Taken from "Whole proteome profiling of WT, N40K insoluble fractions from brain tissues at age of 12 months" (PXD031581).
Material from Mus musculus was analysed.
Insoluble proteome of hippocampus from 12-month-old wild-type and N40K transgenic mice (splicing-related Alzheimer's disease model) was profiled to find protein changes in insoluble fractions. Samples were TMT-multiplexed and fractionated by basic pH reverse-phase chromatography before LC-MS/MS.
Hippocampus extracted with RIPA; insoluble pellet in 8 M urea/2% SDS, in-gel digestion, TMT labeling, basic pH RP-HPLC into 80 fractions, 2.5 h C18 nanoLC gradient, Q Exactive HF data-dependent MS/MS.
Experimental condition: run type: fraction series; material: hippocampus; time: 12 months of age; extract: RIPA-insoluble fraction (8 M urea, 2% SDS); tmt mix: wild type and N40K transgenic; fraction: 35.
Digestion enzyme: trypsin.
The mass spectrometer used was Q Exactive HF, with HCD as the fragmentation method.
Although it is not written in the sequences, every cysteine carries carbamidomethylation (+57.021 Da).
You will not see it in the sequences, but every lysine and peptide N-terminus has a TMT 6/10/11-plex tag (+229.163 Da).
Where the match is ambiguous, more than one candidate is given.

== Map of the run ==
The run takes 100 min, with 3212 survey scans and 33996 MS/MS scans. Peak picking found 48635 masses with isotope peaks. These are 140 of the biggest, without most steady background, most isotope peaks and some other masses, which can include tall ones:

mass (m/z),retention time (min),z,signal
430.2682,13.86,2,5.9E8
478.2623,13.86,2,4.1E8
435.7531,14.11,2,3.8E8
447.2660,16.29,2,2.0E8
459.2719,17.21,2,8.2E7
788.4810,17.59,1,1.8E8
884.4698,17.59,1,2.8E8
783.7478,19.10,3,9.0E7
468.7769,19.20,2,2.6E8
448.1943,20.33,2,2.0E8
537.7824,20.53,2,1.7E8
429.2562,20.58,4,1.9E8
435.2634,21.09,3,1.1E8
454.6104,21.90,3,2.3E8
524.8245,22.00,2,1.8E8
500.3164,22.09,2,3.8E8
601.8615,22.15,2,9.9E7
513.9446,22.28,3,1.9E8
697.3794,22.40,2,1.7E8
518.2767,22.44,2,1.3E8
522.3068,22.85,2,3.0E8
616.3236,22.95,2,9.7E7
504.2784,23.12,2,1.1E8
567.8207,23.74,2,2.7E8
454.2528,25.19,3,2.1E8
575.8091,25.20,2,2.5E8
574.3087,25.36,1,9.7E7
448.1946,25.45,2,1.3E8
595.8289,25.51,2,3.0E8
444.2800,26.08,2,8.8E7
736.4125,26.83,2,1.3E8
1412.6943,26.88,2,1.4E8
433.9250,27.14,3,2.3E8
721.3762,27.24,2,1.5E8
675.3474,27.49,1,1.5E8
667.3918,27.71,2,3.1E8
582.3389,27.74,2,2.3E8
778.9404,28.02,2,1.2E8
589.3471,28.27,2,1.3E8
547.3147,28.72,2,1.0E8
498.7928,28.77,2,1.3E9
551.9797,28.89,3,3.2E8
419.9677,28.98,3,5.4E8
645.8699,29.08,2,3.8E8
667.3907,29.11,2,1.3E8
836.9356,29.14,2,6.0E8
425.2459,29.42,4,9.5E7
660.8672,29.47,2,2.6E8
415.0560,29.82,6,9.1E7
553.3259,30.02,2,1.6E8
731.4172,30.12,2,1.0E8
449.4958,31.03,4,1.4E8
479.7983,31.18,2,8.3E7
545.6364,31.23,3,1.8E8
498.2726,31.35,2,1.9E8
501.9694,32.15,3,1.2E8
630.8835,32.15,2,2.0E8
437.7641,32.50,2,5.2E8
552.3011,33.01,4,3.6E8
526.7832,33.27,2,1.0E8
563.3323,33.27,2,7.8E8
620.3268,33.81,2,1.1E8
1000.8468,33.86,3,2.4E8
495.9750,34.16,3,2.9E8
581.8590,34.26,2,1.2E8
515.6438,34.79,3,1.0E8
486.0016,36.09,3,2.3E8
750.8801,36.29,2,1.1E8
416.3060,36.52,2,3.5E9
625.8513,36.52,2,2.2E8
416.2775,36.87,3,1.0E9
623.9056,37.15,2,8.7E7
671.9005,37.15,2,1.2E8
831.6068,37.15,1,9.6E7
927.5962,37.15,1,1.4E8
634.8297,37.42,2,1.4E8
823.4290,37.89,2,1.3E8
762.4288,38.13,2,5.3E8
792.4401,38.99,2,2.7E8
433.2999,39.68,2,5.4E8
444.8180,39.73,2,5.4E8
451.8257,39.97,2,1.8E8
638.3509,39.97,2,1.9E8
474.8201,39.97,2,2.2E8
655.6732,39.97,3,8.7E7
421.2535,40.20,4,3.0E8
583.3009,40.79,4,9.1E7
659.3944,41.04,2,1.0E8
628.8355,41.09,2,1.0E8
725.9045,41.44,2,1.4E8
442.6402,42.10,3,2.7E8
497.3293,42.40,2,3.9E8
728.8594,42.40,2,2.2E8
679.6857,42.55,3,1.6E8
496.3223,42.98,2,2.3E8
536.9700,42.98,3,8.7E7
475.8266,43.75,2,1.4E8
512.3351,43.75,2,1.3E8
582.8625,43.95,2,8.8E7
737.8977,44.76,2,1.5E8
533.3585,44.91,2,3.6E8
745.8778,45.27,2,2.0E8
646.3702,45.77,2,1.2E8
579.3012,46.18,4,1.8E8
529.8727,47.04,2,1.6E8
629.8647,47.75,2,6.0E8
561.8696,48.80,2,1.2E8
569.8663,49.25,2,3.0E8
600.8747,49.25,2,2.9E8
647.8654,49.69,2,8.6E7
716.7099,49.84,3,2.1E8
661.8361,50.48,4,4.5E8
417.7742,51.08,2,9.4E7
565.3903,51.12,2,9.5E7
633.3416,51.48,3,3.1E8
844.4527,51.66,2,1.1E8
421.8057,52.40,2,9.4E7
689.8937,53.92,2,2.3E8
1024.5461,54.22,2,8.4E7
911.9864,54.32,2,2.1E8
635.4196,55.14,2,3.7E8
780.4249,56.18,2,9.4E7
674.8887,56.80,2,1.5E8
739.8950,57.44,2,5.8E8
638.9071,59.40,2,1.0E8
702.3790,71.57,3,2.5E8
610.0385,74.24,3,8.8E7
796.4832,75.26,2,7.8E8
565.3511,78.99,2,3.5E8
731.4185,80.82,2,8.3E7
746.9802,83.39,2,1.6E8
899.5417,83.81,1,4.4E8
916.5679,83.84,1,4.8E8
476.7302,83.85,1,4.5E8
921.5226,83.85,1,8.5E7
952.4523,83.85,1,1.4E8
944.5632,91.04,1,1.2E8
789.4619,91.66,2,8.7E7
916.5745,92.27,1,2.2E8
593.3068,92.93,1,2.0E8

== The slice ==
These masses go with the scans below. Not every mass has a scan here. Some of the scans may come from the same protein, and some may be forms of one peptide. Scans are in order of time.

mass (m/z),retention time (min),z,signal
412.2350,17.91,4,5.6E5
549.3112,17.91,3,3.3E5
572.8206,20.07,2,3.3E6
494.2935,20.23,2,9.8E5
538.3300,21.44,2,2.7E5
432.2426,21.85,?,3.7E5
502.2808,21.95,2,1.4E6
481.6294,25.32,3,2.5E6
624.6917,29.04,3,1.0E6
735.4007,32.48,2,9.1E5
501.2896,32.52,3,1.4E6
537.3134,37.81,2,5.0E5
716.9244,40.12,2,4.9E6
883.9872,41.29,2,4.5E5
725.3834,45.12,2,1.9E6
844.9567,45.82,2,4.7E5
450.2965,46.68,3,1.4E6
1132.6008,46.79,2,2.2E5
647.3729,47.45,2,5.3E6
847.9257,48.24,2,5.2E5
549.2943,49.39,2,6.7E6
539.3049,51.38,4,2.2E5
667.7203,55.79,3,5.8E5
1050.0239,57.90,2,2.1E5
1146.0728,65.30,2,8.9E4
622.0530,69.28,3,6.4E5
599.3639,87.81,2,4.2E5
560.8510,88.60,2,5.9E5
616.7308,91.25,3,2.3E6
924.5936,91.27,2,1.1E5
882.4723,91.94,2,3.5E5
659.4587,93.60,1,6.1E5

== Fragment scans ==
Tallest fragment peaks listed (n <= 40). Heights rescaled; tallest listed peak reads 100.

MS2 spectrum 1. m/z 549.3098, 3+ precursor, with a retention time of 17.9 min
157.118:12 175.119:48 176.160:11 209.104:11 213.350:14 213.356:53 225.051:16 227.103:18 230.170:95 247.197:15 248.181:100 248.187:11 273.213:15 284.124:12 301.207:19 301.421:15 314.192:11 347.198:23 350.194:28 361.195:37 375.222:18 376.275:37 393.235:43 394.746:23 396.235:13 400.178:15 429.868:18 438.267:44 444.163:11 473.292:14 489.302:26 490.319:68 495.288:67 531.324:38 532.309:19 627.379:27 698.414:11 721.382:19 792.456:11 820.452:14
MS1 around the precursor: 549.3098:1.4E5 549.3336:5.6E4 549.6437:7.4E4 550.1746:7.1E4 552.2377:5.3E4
Peaks accounted for: {"y1 +K": 376.275, "y2 +N": 490.319, "y3 +H": 627.379, "y3++": 314.192, "y4 +A": 698.414, "b1 +A": 301.207, "b2 +H": 438.267, "b3 +G": 495.288, "b5 +PE": 721.382, "b5++": 361.195, "b6 +V": 820.452, "y2-NH3": 473.292, "a1": 273.213, "a6": 792.456, "int(GPE)": 284.124, "tag ion": 230.170}
Peptide candidates:
- AHGPEVQAHNK (very high, 99%)

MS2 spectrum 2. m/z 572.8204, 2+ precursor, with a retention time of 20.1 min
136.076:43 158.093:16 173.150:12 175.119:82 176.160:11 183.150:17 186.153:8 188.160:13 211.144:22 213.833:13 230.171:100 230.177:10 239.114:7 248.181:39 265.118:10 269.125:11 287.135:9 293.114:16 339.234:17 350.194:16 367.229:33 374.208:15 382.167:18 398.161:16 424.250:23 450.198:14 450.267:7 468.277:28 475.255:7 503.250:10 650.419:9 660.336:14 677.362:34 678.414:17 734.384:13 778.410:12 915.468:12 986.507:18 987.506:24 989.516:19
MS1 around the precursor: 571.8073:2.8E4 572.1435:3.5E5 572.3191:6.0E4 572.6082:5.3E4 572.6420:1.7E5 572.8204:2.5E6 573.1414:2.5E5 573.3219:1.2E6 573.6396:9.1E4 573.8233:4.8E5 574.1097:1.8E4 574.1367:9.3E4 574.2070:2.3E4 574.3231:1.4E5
Peaks accounted for: {"y1 +R": 175.119, "y5": 677.362, "y6 +T": 778.410, "b1 +H": 367.229, "b2 +T": 468.277, "b4 +PL": 678.414, "y1-NH3": 158.093, "y2-NH3": 287.135, "y3-NH3": 450.198, "y5-NH3": 660.336, "b2-H2O": 450.267, "a1": 339.234, "a4": 650.419, "int(PL-CO)": 183.150, "int(PL)": 211.144, "int(YE-CO)": 265.118, "int(YE)": 293.114, "int(PLY)": 374.208, "int(TPLY)": 475.255, "int(PLYE)": 503.250, "imm. Y": 136.076, "tag ion": 230.171}
Peptide candidates:
- HTPLYER (very high, 99%)

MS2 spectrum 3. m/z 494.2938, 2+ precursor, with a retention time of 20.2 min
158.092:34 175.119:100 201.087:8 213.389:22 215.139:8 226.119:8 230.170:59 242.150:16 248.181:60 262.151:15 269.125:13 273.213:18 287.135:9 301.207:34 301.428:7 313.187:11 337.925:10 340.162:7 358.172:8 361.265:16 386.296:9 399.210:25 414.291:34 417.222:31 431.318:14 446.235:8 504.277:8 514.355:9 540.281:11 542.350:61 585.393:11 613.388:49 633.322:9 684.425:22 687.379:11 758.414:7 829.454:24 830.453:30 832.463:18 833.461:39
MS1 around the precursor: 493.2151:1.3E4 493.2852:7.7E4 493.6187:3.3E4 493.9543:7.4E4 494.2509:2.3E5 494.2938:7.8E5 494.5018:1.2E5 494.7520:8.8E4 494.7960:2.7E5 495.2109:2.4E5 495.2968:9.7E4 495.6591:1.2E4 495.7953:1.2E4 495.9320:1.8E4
Peaks accounted for: {"y1 +R": 175.119, "y4 +AAE": 446.235, "y6 +LQ": 687.379, "b1 +A": 301.207, "b2 +L": 414.291, "b3 +Q": 542.350, "b4 +A": 613.388, "b5 +A": 684.425, "y1-NH3": 158.092, "y2-NH3": 287.135, "y3-NH3": 358.172, "a1": 273.213, "a2": 386.296, "a3": 514.355, "a4": 585.393, "int(AE)": 201.087, "int(LQ)": 242.150, "int(LQA)": 313.187, "tag ion": 230.170}
Peptide candidates:
- ALQAAER (very high, 99%)

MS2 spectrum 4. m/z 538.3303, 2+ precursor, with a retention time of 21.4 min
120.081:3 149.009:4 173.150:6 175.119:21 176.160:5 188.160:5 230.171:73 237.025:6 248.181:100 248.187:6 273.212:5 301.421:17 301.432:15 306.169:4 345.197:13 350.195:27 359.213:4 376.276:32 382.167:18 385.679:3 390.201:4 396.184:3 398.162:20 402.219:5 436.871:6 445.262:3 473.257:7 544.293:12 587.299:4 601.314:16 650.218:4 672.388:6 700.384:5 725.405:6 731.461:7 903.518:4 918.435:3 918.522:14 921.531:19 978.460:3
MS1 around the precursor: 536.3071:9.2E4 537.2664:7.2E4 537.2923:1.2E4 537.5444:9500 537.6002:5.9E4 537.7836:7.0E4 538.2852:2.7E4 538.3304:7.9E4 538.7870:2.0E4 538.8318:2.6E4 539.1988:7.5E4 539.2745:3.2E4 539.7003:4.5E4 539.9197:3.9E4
Peaks accounted for: {"y1 +K": 376.276, "y6": 731.461, "b1 +D": 345.197, "b2 +G": 402.219, "b3 +A": 473.257, "b4 +A": 544.293, "b5 +G": 601.314, "b6 +V": 700.384, "a3": 445.262, "a6": 672.388, "tag ion": 230.171}
Peptide candidates:
- DGAAGVK (very high, 99%)

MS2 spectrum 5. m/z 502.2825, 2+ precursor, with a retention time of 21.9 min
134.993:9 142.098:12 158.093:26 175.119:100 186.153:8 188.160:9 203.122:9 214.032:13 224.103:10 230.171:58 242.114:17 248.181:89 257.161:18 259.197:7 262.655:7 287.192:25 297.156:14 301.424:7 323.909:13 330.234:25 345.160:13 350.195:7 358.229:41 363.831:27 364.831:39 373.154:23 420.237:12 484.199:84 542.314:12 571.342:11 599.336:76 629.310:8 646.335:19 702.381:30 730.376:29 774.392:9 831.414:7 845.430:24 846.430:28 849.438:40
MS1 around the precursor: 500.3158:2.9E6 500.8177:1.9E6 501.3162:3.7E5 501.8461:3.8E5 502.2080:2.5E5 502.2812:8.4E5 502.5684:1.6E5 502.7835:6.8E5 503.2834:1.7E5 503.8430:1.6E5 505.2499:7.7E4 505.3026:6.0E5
Peaks accounted for: {"y1 +R": 175.119, "y6": 646.335, "b1 +G": 287.192, "b2 +A": 358.229, "b4 +PS": 542.314, "b5 +G": 599.336, "b6 +M": 730.376, "y1-NH3": 158.093, "y2-NH3": 257.161, "y6-NH3": 629.310, "a1": 259.197, "a2": 330.234, "a5": 571.342, "a6": 702.381, "int(PSG-H2O)": 224.103, "int(PSG)": 242.114, "int(PSGM)": 373.154, "tag ion": 230.171}
Peptide candidates:
- GAPSGMVR (very high, 99%)

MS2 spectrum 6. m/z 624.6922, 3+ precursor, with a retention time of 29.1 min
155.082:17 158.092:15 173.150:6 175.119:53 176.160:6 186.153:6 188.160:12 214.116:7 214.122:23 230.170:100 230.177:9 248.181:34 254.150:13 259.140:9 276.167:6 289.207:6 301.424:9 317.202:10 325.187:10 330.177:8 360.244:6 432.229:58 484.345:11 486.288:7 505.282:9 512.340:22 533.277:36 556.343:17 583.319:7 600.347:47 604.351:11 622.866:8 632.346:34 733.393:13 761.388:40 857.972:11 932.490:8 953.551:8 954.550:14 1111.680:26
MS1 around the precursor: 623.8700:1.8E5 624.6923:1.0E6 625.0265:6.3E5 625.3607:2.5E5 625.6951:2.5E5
Peaks accounted for: {"y1 +R": 175.119, "y2 +T": 276.167, "y6": 600.347, "y9 +PGK": 1111.680, "y9++": 556.343, "b1 +S": 317.202, "b2 +D": 432.229, "b3 +T": 533.277, "b4 +V": 632.346, "b5 +E": 761.388, "y1-NH3": 158.092, "y2-NH3": 259.140, "y3-NH3": 330.177, "y6-NH3": 583.319, "a1": 289.207, "a3": 505.282, "a4": 604.351, "a5": 733.393, "int(PG)": 155.082, "int(PGV)": 254.150, "int(PGVA)": 325.187, "int(PGK)": 512.340, "tag ion": 230.170}
Peptide candidates:
- SDTVEPGKPGVATR (very high, 99%)

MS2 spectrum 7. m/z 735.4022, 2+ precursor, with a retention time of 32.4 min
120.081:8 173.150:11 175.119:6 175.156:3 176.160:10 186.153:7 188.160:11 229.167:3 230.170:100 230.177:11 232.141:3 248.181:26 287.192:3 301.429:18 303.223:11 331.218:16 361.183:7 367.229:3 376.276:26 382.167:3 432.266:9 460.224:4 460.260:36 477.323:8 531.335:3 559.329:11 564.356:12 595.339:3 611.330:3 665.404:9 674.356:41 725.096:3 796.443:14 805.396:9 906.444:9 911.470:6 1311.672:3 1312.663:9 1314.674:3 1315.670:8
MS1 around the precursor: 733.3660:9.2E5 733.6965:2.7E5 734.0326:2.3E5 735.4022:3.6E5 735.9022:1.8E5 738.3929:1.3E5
Peaks accounted for: {"y1 +K": 376.276, "y2 +T": 477.323, "y3 +S": 564.356, "y4 +T": 665.404, "y5 +M": 796.443, "y6 +D": 911.470, "b1 +T": 331.218, "b2 +E": 460.260, "b3 +V": 559.329, "b4 +D": 674.356, "b5 +M": 805.396, "b6 +T": 906.444, "a1": 303.223, "a2": 432.266, "a3": 531.335, "tag ion": 230.170}
Peptide candidates:
- TEVDMTSTK (very high, 99%)

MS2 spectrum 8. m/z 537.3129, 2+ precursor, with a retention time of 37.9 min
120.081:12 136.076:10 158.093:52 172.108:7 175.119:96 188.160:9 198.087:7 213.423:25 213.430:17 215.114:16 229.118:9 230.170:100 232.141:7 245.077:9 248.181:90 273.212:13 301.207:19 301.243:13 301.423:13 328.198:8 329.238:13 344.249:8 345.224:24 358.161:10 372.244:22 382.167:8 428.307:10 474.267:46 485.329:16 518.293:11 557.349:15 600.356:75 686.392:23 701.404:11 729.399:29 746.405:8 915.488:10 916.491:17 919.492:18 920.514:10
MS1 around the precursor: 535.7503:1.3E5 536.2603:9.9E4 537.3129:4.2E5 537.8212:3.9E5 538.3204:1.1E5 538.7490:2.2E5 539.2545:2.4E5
Peaks accounted for: {"y1 +R": 175.119, "y2 +G": 232.141, "y3 +L": 345.224, "y4 +E": 474.267, "b1 +A": 301.207, "b2 +A": 372.244, "b3 +L": 485.329, "b4 +D": 600.356, "b5 +E": 729.399, "y1-NH3": 158.093, "y2-NH3": 215.114, "y3-NH3": 328.198, "a1": 273.212, "a2": 344.249, "a5": 701.404, "int(LD)": 229.118, "int(DE)": 245.077, "int(LDE)": 358.161, "tag ion": 230.170}
Peptide candidates:
- AALDELGR (very high, 99%)

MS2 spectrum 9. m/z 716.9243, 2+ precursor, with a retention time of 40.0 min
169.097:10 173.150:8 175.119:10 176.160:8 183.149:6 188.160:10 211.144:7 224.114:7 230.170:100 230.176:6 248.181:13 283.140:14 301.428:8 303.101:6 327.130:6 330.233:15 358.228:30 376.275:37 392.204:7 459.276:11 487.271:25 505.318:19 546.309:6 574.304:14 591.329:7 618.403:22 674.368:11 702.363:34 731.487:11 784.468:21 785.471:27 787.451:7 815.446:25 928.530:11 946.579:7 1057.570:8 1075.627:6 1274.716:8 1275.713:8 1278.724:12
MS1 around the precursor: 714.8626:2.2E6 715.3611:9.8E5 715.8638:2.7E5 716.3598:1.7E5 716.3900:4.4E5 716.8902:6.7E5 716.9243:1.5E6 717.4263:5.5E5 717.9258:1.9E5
Peaks accounted for: {"y1 +K": 376.275, "y2 +E": 505.318, "y3 +L": 618.403, "y4 +L": 731.487, "y6 +SQ": 946.579, "y7 +E": 1075.627, "b1 +Q": 358.228, "b2 +E": 487.271, "b3 +S": 574.304, "b4 +Q": 702.363, "b5 +L": 815.446, "b6 +L": 928.530, "b7 +E": 1057.570, "a1": 330.233, "a2": 459.276, "a3": 546.309, "a4": 674.368, "a5": 787.451, "tag ion": 230.170}
Peptide candidates:
- QESQLLEK (very high, 99%)

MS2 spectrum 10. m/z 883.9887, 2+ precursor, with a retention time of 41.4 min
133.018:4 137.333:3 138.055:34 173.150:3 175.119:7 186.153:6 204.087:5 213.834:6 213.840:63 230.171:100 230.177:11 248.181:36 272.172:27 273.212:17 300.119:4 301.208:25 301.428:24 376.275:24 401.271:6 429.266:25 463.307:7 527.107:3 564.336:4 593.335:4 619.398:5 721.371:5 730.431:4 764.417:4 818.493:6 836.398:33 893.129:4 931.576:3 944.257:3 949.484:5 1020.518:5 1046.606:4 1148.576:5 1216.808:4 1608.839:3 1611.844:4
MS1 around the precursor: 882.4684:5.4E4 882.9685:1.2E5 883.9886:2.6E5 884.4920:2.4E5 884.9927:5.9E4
Peaks accounted for: {"y1 +K": 376.275, "y2 +S": 463.307, "y7": 1046.606, "b1 +A": 301.208, "b2 +Q": 429.266, "b4 +YE": 721.371, "b5 +D": 836.398, "b6 +I": 949.484, "b7 +A": 1020.518, "b8 +Q": 1148.576, "a1": 273.212, "a2": 401.271, "a3": 564.336, "tag ion": 230.171}
Peptide candidates:
- AQYEDIAQRSK (high, 90%)

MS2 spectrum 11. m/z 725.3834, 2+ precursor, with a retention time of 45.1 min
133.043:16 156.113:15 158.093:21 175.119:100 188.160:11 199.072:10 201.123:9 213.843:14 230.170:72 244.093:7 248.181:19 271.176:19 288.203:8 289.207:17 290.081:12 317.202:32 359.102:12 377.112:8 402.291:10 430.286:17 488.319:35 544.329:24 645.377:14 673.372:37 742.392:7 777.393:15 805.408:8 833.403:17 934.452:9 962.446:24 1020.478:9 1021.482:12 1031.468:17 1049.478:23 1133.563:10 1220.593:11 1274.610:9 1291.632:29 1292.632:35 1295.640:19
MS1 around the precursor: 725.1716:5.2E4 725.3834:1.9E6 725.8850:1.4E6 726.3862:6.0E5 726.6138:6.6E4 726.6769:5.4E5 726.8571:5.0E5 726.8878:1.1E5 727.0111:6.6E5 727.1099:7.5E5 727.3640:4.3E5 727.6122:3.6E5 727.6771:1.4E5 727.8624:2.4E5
Peaks accounted for: {"y1 +R": 175.119, "y2 +L": 288.203, "y4 +SL": 488.319, "y6 +CE": 777.393, "y8 +NE": 1020.478, "y9 +L": 1133.563, "b1 +S": 317.202, "b2 +L": 430.286, "b3 +N": 544.329, "b4 +E": 673.372, "b5 +C": 833.403, "b6 +E": 962.446, "b7 +S": 1049.478, "y1-NH3": 158.093, "y2-NH3": 271.176, "b7-H2O": 1031.468, "a1": 289.207, "a2": 402.291, "a4": 645.377, "a5": 805.408, "a6": 934.452, "a7": 1021.482, "int(SL)": 201.123, "int(NE)": 244.093, "int(EC)": 290.081, "int(CES-H2O)": 359.102, "int(CES)": 377.112, "imm. C(cam)": 133.043, "tag ion": 230.170}
Peptide candidates:
- SLNECESLLR (very high, 99%)

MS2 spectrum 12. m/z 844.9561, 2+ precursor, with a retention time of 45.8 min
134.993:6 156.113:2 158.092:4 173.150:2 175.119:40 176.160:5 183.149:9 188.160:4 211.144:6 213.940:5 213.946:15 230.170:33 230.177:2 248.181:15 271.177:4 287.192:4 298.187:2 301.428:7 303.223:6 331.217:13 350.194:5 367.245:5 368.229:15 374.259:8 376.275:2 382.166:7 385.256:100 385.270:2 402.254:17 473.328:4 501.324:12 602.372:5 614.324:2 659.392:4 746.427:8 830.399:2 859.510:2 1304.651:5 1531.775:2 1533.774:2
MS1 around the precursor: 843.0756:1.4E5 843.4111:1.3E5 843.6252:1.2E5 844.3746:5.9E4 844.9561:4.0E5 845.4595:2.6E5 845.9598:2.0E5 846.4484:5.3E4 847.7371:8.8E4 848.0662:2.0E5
Peaks accounted for: {"y1 +R": 175.119, "y3 +PL": 385.256, "y5 +ND": 614.324, "y7 +SE": 830.399, "b1 +T": 331.217, "b2 +A": 402.254, "b3 +V": 501.324, "b4 +T": 602.372, "b5 +G": 659.392, "b6 +S": 746.427, "b7 +L": 859.510, "b11": 1304.651, "y1-NH3": 158.092, "y2-NH3": 271.177, "y3-H2O": 367.245, "y3-NH3": 368.229, "a1": 303.223, "a2": 374.259, "a3": 473.328, "int(PL-CO)": 183.149, "int(PL)": 211.144, "tag ion": 230.170}
Peptide candidates:
- TAVTGSLSENDPLR (very high, 99%)

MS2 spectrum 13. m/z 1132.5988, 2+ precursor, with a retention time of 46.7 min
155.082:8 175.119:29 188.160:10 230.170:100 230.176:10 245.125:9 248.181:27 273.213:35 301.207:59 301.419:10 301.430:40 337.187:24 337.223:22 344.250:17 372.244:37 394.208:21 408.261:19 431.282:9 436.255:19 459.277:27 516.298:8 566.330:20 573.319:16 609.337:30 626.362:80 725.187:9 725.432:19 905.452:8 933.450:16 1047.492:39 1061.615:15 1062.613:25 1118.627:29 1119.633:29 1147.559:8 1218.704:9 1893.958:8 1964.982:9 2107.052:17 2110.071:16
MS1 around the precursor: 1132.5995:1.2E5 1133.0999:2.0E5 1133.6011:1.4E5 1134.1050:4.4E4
Peaks accounted for: {"y1 +R": 175.119, "y6": 626.362, "y7 +V": 725.432, "y11": 1061.615, "y12 +G": 1118.627, "b1 +A": 301.207, "b2 +A": 372.244, "b3 +S": 459.277, "b4 +G": 516.298, "b5 +G": 573.319, "b9": 933.450, "b10 +N": 1047.492, "y2-NH3": 245.125, "y6-NH3": 609.337, "a1": 273.213, "a2": 344.250, "a3": 431.282, "a9": 905.452, "int(GP)": 155.082, "int(PPAA)": 337.187, "int(PPAAV)": 436.255, "tag ion": 230.170, "y12 iso1": 1119.633}
Peptide candidates:
- AASGGSSGENVGPPAAVPGPLSR (very high, 99%)

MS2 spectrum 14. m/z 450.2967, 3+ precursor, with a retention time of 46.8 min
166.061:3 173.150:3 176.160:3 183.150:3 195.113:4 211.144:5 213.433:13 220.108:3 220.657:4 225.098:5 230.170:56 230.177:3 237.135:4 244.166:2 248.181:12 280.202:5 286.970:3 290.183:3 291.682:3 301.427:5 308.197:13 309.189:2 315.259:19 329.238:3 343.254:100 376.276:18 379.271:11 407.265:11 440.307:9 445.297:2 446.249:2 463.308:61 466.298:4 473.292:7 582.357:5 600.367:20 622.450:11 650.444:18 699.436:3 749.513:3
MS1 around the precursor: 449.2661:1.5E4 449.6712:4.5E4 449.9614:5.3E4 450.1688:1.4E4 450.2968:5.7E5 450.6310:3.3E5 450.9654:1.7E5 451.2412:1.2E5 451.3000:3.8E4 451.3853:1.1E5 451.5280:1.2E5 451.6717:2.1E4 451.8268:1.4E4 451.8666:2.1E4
Peaks accounted for: {"y1 +K": 376.276, "y2 +S": 463.308, "y3 +H": 600.367, "y4 +V": 699.436, "b1 +I": 343.254, "b2 +P": 440.307, "b4 +PL": 650.444, "b5 +V": 749.513, "y2-H2O": 445.297, "y3-H2O": 582.357, "y3-H2O++": 291.682, "a1": 315.259, "a4": 622.450, "int(PL-CO)": 183.150, "int(PP)": 195.113, "int(PL)": 211.144, "int(HS)": 225.098, "int(VH)": 237.135, "int(PPL)": 308.197, "int(PPLV)": 407.265, "tag ion": 230.170}
Peptide candidates:
- IPPLVHSK (very high, 99%)

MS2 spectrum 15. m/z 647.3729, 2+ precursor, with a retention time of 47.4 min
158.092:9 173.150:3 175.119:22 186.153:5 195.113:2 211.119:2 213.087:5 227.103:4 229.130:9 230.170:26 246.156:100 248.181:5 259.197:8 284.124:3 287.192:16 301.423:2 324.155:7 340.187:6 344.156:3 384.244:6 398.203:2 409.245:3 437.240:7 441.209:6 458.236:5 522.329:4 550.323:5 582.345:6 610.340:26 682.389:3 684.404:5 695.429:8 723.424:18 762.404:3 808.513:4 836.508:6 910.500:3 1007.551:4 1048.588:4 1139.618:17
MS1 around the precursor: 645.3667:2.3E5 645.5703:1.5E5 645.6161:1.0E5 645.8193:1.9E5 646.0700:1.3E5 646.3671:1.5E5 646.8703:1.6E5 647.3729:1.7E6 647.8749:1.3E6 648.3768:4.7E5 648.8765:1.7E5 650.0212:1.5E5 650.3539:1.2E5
Peaks accounted for: {"y1 +R": 175.119, "y2 +A": 246.156, "y4 +PD": 458.236, "y6 +LL": 684.404, "y8 +PE": 910.500, "y9 +P": 1007.551, "b1 +G": 287.192, "b2 +P": 384.244, "b4 +PE": 610.340, "b5 +L": 723.424, "b6 +L": 836.508, "b8 +PD": 1048.588, "y1-NH3": 158.092, "y2-NH3": 229.130, "y3-NH3": 344.156, "y4-NH3": 441.209, "a1": 259.197, "a4": 582.345, "a5": 695.429, "a6": 808.513, "int(PP)": 195.113, "int(PD)": 213.087, "int(PE)": 227.103, "int(PDA)": 284.124, "int(PPE)": 324.155, "int(PEL)": 340.187, "int(PPEL)": 437.240, "int(PPELL)": 550.323, "tag ion": 230.170}
Peptide candidates:
- GPPELLPDAR (very high, 99%)

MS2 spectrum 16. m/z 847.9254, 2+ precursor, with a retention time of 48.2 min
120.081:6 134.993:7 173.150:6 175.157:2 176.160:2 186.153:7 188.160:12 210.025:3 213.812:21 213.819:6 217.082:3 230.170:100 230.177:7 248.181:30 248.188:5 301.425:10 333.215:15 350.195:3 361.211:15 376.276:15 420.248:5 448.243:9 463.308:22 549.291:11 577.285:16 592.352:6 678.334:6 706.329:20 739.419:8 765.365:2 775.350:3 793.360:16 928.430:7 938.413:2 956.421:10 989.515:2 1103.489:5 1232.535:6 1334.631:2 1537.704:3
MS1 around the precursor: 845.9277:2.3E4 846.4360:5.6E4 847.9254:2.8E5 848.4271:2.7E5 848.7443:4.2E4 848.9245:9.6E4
Peaks accounted for: {"y1 +K": 376.276, "y2 +S": 463.308, "y3 +E": 592.352, "y4 +F": 739.419, "y6 +SY": 989.515, "y9 +SEE": 1334.631, "b1 +M": 361.211, "b2 +S": 448.243, "b3 +E": 577.285, "b4 +E": 706.329, "b5 +S": 793.360, "b6 +Y": 956.421, "b7 +F": 1103.489, "b8 +E": 1232.535, "b5-H2O": 775.350, "b6-H2O": 938.413, "a1": 333.215, "a2": 420.248, "a3": 549.291, "a4": 678.334, "a5": 765.365, "a6": 928.430, "int(SE)": 217.082, "imm. F": 120.081, "tag ion": 230.170}
Peptide candidates:
- MSEESYFESK (very high, 99%)

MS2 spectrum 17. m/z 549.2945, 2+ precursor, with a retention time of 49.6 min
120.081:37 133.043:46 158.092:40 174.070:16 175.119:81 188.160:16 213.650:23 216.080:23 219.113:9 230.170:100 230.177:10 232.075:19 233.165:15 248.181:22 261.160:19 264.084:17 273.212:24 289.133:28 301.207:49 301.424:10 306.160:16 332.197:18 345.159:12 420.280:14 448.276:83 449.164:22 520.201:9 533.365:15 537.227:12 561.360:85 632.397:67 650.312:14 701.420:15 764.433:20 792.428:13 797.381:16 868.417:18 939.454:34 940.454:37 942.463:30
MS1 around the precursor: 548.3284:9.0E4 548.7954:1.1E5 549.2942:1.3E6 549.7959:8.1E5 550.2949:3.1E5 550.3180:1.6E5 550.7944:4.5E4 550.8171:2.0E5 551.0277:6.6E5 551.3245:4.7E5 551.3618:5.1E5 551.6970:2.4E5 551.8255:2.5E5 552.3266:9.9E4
Peaks accounted for: {"y1 +R": 175.119, "y2 +M": 306.160, "y4 +AC": 537.227, "y5 +L": 650.312, "y6 +F": 797.381, "b1 +A": 301.207, "b2 +F": 448.276, "b3 +L": 561.360, "b4 +A": 632.397, "b5 +C": 792.428, "y1-NH3": 158.092, "y2-NH3": 289.133, "y3-NH3": 449.164, "y4-NH3": 520.201, "a1": 273.212, "a2": 420.280, "a3": 533.365, "a5": 764.433, "int(AC)": 232.075, "int(FL-CO)": 233.165, "int(FL)": 261.160, "int(FLA)": 332.197, "int(LAC)": 345.159, "imm. F": 120.081, "imm. C(cam)": 133.043, "tag ion": 230.170}
Peptide candidates:
- AFLACMR (very high, 99%)

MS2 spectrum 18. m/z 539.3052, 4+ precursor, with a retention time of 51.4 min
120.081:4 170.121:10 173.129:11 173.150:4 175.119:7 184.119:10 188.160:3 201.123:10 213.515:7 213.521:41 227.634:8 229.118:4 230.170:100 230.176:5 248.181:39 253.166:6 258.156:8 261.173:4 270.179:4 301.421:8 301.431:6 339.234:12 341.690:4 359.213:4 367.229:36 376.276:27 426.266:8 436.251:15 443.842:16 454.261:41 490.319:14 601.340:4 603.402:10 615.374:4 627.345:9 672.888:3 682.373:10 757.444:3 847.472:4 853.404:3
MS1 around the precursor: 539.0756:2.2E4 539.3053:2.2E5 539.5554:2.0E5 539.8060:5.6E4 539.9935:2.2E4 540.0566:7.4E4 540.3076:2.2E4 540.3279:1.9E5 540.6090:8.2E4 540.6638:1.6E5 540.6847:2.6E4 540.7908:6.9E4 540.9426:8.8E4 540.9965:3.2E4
Peaks accounted for: {"y1 +K": 376.276, "y2 +N": 490.319, "y3 +L": 603.402, "y5 +ED": 847.472, "y8++ +LLR": 615.374, "y9++ +D": 672.888, "b1 +H": 367.229, "b1++": 184.119, "b2 +S": 454.261, "b2++": 227.634, "b4 +LD": 682.373, "b4++": 341.690, "b2-H2O": 436.251, "a1": 339.234, "a2": 426.266, "tag ion": 230.170}
Peptide candidates:
- HSLDQDLLREDLNK (very high, 99%)

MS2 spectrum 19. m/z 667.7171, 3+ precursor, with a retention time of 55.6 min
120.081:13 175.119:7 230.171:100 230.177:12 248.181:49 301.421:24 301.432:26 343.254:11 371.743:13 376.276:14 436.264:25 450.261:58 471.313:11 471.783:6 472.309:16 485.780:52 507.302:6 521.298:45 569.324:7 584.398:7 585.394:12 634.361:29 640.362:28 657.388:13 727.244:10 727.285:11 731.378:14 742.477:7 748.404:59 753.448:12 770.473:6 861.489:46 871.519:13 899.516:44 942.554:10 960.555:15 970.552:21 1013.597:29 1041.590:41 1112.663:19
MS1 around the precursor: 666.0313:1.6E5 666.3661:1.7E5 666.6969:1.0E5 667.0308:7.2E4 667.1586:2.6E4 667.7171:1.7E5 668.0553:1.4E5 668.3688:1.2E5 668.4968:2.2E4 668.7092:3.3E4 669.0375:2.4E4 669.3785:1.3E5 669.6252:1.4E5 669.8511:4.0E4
Peaks accounted for: {"y3 +KEE": 634.361, "y4 +N": 748.404, "y5 +L": 861.489, "y6 +V": 960.555, "b4": 657.388, "b5 +L": 770.473, "b6 +E": 899.516, "b6++": 450.261, "b7 +A": 970.552, "b7++": 485.780, "b8 +A": 1041.590, "b8++": 521.298, "y4-NH3": 731.378, "y6-H2O": 942.554, "b3-NH3": 569.324, "b4-NH3": 640.362, "b5-NH3": 753.448, "a5": 742.477, "a6": 871.519, "a8": 1013.597, "int(NK)": 472.309, "int(LNK)": 585.394, "tag ion": 230.171}
Peptide candidates:
- REAALEAAVLNKEE (very high, 99%)

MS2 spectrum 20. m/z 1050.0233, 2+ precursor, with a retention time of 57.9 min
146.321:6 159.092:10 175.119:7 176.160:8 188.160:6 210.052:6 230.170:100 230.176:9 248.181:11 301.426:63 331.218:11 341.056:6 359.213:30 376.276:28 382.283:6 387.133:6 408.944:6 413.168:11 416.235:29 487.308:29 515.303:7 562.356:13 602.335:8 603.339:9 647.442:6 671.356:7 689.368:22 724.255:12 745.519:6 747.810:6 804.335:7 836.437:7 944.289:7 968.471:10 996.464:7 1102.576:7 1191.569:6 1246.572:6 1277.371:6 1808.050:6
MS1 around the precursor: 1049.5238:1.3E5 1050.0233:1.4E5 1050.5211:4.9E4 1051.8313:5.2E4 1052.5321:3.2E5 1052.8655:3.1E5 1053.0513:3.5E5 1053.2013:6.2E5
Peaks accounted for: {"y1 +K": 376.276, "y2 +W": 562.356, "y7": 1102.576, "b1 +E": 359.213, "b2 +G": 416.235, "b3 +V": 515.303, "b4 +S": 602.335, "b5 +S": 689.368, "b6 +F": 836.437, "b7 +C": 996.464, "b5-H2O": 671.356, "a1": 331.218, "a3": 487.308, "a7": 968.471, "int(CPE)": 387.133, "int(PEGE)": 413.168, "imm. W": 159.092, "tag ion": 230.170, "b4 iso1": 603.339}
Peptide candidates:
- EGVSSFCPEGEQWK as its M+1 isotope (very high, 99%)

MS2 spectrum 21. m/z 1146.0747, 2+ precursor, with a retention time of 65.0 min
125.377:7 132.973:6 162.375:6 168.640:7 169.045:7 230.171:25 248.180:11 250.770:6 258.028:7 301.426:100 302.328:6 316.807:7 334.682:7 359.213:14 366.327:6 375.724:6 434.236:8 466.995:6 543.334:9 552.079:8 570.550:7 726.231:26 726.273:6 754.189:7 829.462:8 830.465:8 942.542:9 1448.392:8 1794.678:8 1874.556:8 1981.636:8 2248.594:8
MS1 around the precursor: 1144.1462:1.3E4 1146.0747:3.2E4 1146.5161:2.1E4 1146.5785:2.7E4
Peaks accounted for: {"y4": 434.236, "b1 +E": 359.213, "b3 +LA": 543.334, "b6 +SQA": 829.462, "b7 +L": 942.542, "tag ion": 230.171, "b6 iso1": 830.465}
Peptide candidates:
- ELASQALPWESESAETTGR (high, 90%)

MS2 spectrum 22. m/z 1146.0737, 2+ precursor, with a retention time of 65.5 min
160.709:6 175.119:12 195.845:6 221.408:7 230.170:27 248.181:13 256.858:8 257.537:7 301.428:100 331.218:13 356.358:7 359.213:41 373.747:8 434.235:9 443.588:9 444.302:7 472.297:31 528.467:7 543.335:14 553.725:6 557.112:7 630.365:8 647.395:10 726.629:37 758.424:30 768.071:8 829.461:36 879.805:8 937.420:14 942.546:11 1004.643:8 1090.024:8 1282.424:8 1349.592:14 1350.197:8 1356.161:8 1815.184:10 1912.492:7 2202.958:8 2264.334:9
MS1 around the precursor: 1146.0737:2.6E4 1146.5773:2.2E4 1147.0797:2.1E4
Same precursor as scan 21 and at about the same time. The peaks in common include scan 21's b1, b3, b6, b7 and y4.
Peaks accounted for: {"y1 +R": 175.119, "y4 +TTG": 434.235, "y9": 937.420, "y12 +PWE": 1349.592, "b1 +E": 359.213, "b2 +L": 472.297, "b3 +A": 543.335, "b4 +S": 630.365, "b5 +Q": 758.424, "b6 +A": 829.461, "b7 +L": 942.546, "a1": 331.218, "a2": 444.302, "tag ion": 230.170}
Peptide candidates:
- ELASQALPWESESAETTGR (very high, 99%)

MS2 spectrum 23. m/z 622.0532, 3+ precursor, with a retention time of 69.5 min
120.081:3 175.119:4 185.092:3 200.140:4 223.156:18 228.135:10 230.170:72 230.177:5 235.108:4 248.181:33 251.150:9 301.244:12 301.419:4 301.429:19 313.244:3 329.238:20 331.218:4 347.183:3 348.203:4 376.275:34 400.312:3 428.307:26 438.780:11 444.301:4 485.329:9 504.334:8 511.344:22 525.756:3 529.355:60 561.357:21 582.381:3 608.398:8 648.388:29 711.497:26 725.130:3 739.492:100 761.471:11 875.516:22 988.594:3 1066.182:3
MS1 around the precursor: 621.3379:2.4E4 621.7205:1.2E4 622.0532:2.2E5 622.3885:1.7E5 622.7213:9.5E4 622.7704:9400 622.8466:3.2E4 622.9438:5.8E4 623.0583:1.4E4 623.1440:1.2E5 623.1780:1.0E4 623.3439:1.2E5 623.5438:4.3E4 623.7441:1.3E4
Peaks accounted for: {"y1 +K": 376.275, "y2 +Q": 504.334, "y3 +G": 561.357, "y4 +S": 648.388, "y5 +L": 761.471, "y6 +N": 875.516, "y7 +I": 988.594, "b1 +V": 329.238, "b2 +V": 428.307, "b3 +T": 529.355, "b5 +PL": 739.492, "b6++ +H": 438.780, "b3-H2O": 511.344, "b4-H2O": 608.398, "a1": 301.244, "a2": 400.312, "a5": 711.497, "int(IN-CO)": 200.140, "int(LH-CO)": 223.156, "int(IN)": 228.135, "int(LH)": 251.150, "int(PLH)": 348.203, "tag ion": 230.170}
Peptide candidates:
- VVTPLHINLSGQK (very high, 99%)

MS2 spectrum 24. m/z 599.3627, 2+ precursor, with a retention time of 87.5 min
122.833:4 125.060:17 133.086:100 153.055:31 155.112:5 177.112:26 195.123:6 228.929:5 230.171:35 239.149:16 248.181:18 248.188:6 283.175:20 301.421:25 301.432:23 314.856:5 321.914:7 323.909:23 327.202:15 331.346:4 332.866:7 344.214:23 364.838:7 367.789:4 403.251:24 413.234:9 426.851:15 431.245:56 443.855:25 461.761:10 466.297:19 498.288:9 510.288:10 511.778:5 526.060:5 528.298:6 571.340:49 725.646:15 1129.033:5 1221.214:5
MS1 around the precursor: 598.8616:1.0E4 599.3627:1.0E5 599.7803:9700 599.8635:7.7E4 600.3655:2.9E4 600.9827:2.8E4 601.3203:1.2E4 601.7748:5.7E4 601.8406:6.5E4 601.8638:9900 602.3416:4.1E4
Peaks accounted for: no assignments
Peptide candidates: unknown

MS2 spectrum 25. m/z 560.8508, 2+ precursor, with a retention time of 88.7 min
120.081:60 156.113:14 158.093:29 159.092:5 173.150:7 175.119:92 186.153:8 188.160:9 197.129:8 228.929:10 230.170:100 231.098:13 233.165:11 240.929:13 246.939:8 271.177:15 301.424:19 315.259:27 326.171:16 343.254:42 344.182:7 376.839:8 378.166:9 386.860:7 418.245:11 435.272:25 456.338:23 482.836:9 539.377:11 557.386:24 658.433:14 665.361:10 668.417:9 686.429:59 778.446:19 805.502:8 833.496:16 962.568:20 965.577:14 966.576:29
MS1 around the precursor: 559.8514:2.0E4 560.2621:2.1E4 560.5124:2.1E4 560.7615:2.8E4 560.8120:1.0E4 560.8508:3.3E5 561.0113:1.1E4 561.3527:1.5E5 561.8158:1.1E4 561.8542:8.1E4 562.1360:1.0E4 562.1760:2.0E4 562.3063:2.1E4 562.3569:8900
Peaks accounted for: {"y1 +R": 175.119, "y3 +FL": 435.272, "y5 +TE": 665.361, "y6 +L": 778.446, "b1 +I": 343.254, "b2 +L": 456.338, "b3 +T": 557.386, "b4 +E": 686.429, "b5 +F": 833.496, "y1-NH3": 158.093, "y2-NH3": 271.177, "y3-NH3": 418.245, "b3-H2O": 539.377, "b4-H2O": 668.417, "a1": 315.259, "a4": 658.433, "a5": 805.502, "int(TE)": 231.098, "int(LTE-H2O)": 326.171, "int(LTE)": 344.182, "int(TEF)": 378.166, "imm. F": 120.081, "tag ion": 230.170}
Peptide candidates:
- ILTEFLR (very high, 98%)

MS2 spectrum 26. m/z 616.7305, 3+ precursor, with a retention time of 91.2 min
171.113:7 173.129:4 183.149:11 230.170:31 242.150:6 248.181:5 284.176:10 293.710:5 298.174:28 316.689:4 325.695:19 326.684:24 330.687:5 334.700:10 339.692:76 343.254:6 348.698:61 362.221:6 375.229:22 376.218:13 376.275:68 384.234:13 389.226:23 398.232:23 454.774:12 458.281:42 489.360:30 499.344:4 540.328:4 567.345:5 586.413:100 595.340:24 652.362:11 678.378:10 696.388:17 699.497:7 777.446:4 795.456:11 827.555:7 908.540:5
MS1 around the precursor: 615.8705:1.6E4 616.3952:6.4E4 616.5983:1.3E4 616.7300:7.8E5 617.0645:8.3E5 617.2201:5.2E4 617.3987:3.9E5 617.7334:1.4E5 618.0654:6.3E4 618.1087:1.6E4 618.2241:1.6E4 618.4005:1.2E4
Peaks accounted for: {"y1 +K": 376.275, "y2 +L": 489.360, "y3 +P": 586.413, "y3++": 293.710, "y4 +L": 699.497, "y6 +GA": 827.555, "b1 +I": 343.254, "b2 +D": 458.281, "b3 +H": 595.340, "b3++": 298.174, "b4 +T": 696.388, "b4++": 348.698, "b5 +V": 795.456, "b5++": 398.232, "b6 +L": 908.540, "b6++": 454.774, "b4-H2O": 678.378, "b4-H2O++": 339.692, "b5-H2O": 777.446, "b5-H2O++": 389.226, "a3": 567.345, "int(LG)": 171.113, "int(LGA)": 242.150, "tag ion": 230.170}
Peptide candidates:
- IDHTVLLGALPLK (very high, 99%)

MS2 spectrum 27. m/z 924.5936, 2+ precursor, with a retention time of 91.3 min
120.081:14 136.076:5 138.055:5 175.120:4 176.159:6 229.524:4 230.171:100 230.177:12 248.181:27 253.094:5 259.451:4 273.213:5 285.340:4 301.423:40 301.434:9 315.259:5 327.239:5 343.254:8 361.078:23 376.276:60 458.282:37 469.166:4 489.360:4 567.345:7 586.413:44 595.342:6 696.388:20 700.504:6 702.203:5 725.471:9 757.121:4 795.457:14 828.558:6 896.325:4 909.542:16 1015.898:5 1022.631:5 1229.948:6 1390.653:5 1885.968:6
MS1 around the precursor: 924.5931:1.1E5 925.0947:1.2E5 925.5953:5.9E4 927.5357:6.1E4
The same neutral mass as scan 26, at another charge and at about the same time. Shared peaks include that scan's b1, b2, b3, b4, b5, y1, y2 and y3.
Peaks accounted for: {"y1 +K": 376.276, "y2 +L": 489.360, "y3 +P": 586.413, "b1 +I": 343.254, "b2 +D": 458.282, "b3 +H": 595.342, "b4 +T": 696.388, "b5 +V": 795.457, "a1": 315.259, "a3": 567.345, "tag ion": 230.171}
Peptide candidates:
- IDHTVLLGALPLK (very high, 99%)

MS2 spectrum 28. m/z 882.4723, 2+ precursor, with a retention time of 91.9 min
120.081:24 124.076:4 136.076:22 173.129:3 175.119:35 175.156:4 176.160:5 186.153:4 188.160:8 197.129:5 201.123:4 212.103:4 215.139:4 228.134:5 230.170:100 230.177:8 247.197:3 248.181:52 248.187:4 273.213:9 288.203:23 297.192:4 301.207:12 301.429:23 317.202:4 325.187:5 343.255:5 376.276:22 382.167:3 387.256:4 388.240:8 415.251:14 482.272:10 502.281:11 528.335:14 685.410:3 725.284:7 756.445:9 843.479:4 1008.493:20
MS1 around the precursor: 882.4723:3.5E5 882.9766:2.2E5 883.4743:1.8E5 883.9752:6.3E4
Peaks accounted for: {"y1 +R": 175.119, "y2 +L": 288.203, "y10": 1008.493, "b1 +A": 301.207, "b2 +N": 415.251, "b3 +L": 528.335, "b5 +LD": 756.445, "b6 +S": 843.479, "y5-NH3": 482.272, "a1": 273.213, "a2": 387.256, "int(PGG)": 212.103, "int(GGL)": 228.134, "int(PGGL)": 325.187, "imm. F": 120.081, "tag ion": 230.170}
Peptide candidates:
- ANLLDSMFGSPGGLR (very high, 99%)

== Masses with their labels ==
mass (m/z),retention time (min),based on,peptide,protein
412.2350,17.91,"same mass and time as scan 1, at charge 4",AHGPEVQAHNK,Dlg5
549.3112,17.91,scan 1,AHGPEVQAHNK,Dlg5
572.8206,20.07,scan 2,HTPLYER,FAM120A
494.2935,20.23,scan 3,ALQAAER,Mpdz
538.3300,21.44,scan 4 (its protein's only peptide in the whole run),DGAAGVK,Col2a1 (rests on one peptide)
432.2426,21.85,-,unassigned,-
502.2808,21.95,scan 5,GAPSGMVR,Mpdz
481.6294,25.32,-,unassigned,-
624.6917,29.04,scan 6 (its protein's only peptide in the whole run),SDTVEPGKPGVATR,Ripor2 (rests on one peptide)
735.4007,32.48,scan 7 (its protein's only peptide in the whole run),TEVDMTSTK,Lurap1 (rests on one peptide)
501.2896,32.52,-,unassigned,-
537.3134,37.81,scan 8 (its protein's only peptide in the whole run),AALDELGR,Vmac (rests on one peptide)
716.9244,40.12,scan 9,QESQLLEK,Cep170
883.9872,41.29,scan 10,AQYEDIAQRSK,-
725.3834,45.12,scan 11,SLNECESLLR,Dlg5
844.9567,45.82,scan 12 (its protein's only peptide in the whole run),TAVTGSLSENDPLR,Ngdn (rests on one peptide)
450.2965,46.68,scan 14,IPPLVHSK,Cep170
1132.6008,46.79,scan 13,AASGGSSGENVGPPAAVPGPLSR,Taok2 (or a close relative)
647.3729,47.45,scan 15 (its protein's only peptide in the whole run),GPPELLPDAR,Arhgef33 (rests on one peptide)
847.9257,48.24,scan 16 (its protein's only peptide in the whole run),MSEESYFESK,Map3k20 (rests on one peptide)
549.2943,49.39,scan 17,AFLACMR,FAM120A
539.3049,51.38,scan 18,HSLDQDLLREDLNK,Taok2 (or a close relative)
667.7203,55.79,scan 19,REAALEAAVLNKEE,FAM120A
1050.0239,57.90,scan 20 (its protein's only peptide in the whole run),EGVSSFCPEGEQWK as its M+1 isotope,Tecpr2 (rests on one peptide)
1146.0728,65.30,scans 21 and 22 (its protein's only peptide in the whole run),ELASQALPWESESAETTGR,Scrib (rests on one peptide)
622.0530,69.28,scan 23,VVTPLHINLSGQK,Dlg5
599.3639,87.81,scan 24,unassigned,-
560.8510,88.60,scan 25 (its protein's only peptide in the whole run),ILTEFLR,Niban2 (rests on one peptide)
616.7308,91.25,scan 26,IDHTVLLGALPLK,Ptpmt1
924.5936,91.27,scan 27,IDHTVLLGALPLK,Ptpmt1
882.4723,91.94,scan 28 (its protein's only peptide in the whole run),ANLLDSMFGSPGGLR,Patz1 (rests on one peptide)
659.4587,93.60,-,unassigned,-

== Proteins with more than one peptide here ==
- Scans 1, 11 and 23: 3 peptides of Disks large homolog 5 (Dlg5, E9Q9R9). These scans cover residues 716-728, 773-782 and 822-832 of its 1921 residues.
- Scans 2, 17 and 19: 3 peptides of Constitutive coactivator of PPAR-gamma-like protein 1 (FAM120A, Q6A0A9). These scans cover residues 425-431, 688-694 and 1099-1112 of its 1112 residues.
- Scans 3 and 5: 2 peptides of Multiple PDZ domain protein (Mpdz, Q8VBX6). These scans cover residues 10-16 and 766-773 of its 2055 residues.
- Scans 9 and 14: 2 peptides of Centrosomal protein of 170 kDa (Cep170, Q6A065). These scans cover residues 775-782 and 1368-1375 of its 1588 residues.
- Scans 13 and 18: 2 peptides of Isoform 2 of Serine/threonine-protein kinase TAO2 (Taok2, Q6ZQ29-2). These scans cover residues 662-675 and 1016-1038 of its 1055 residues. Each could also come from a close relative.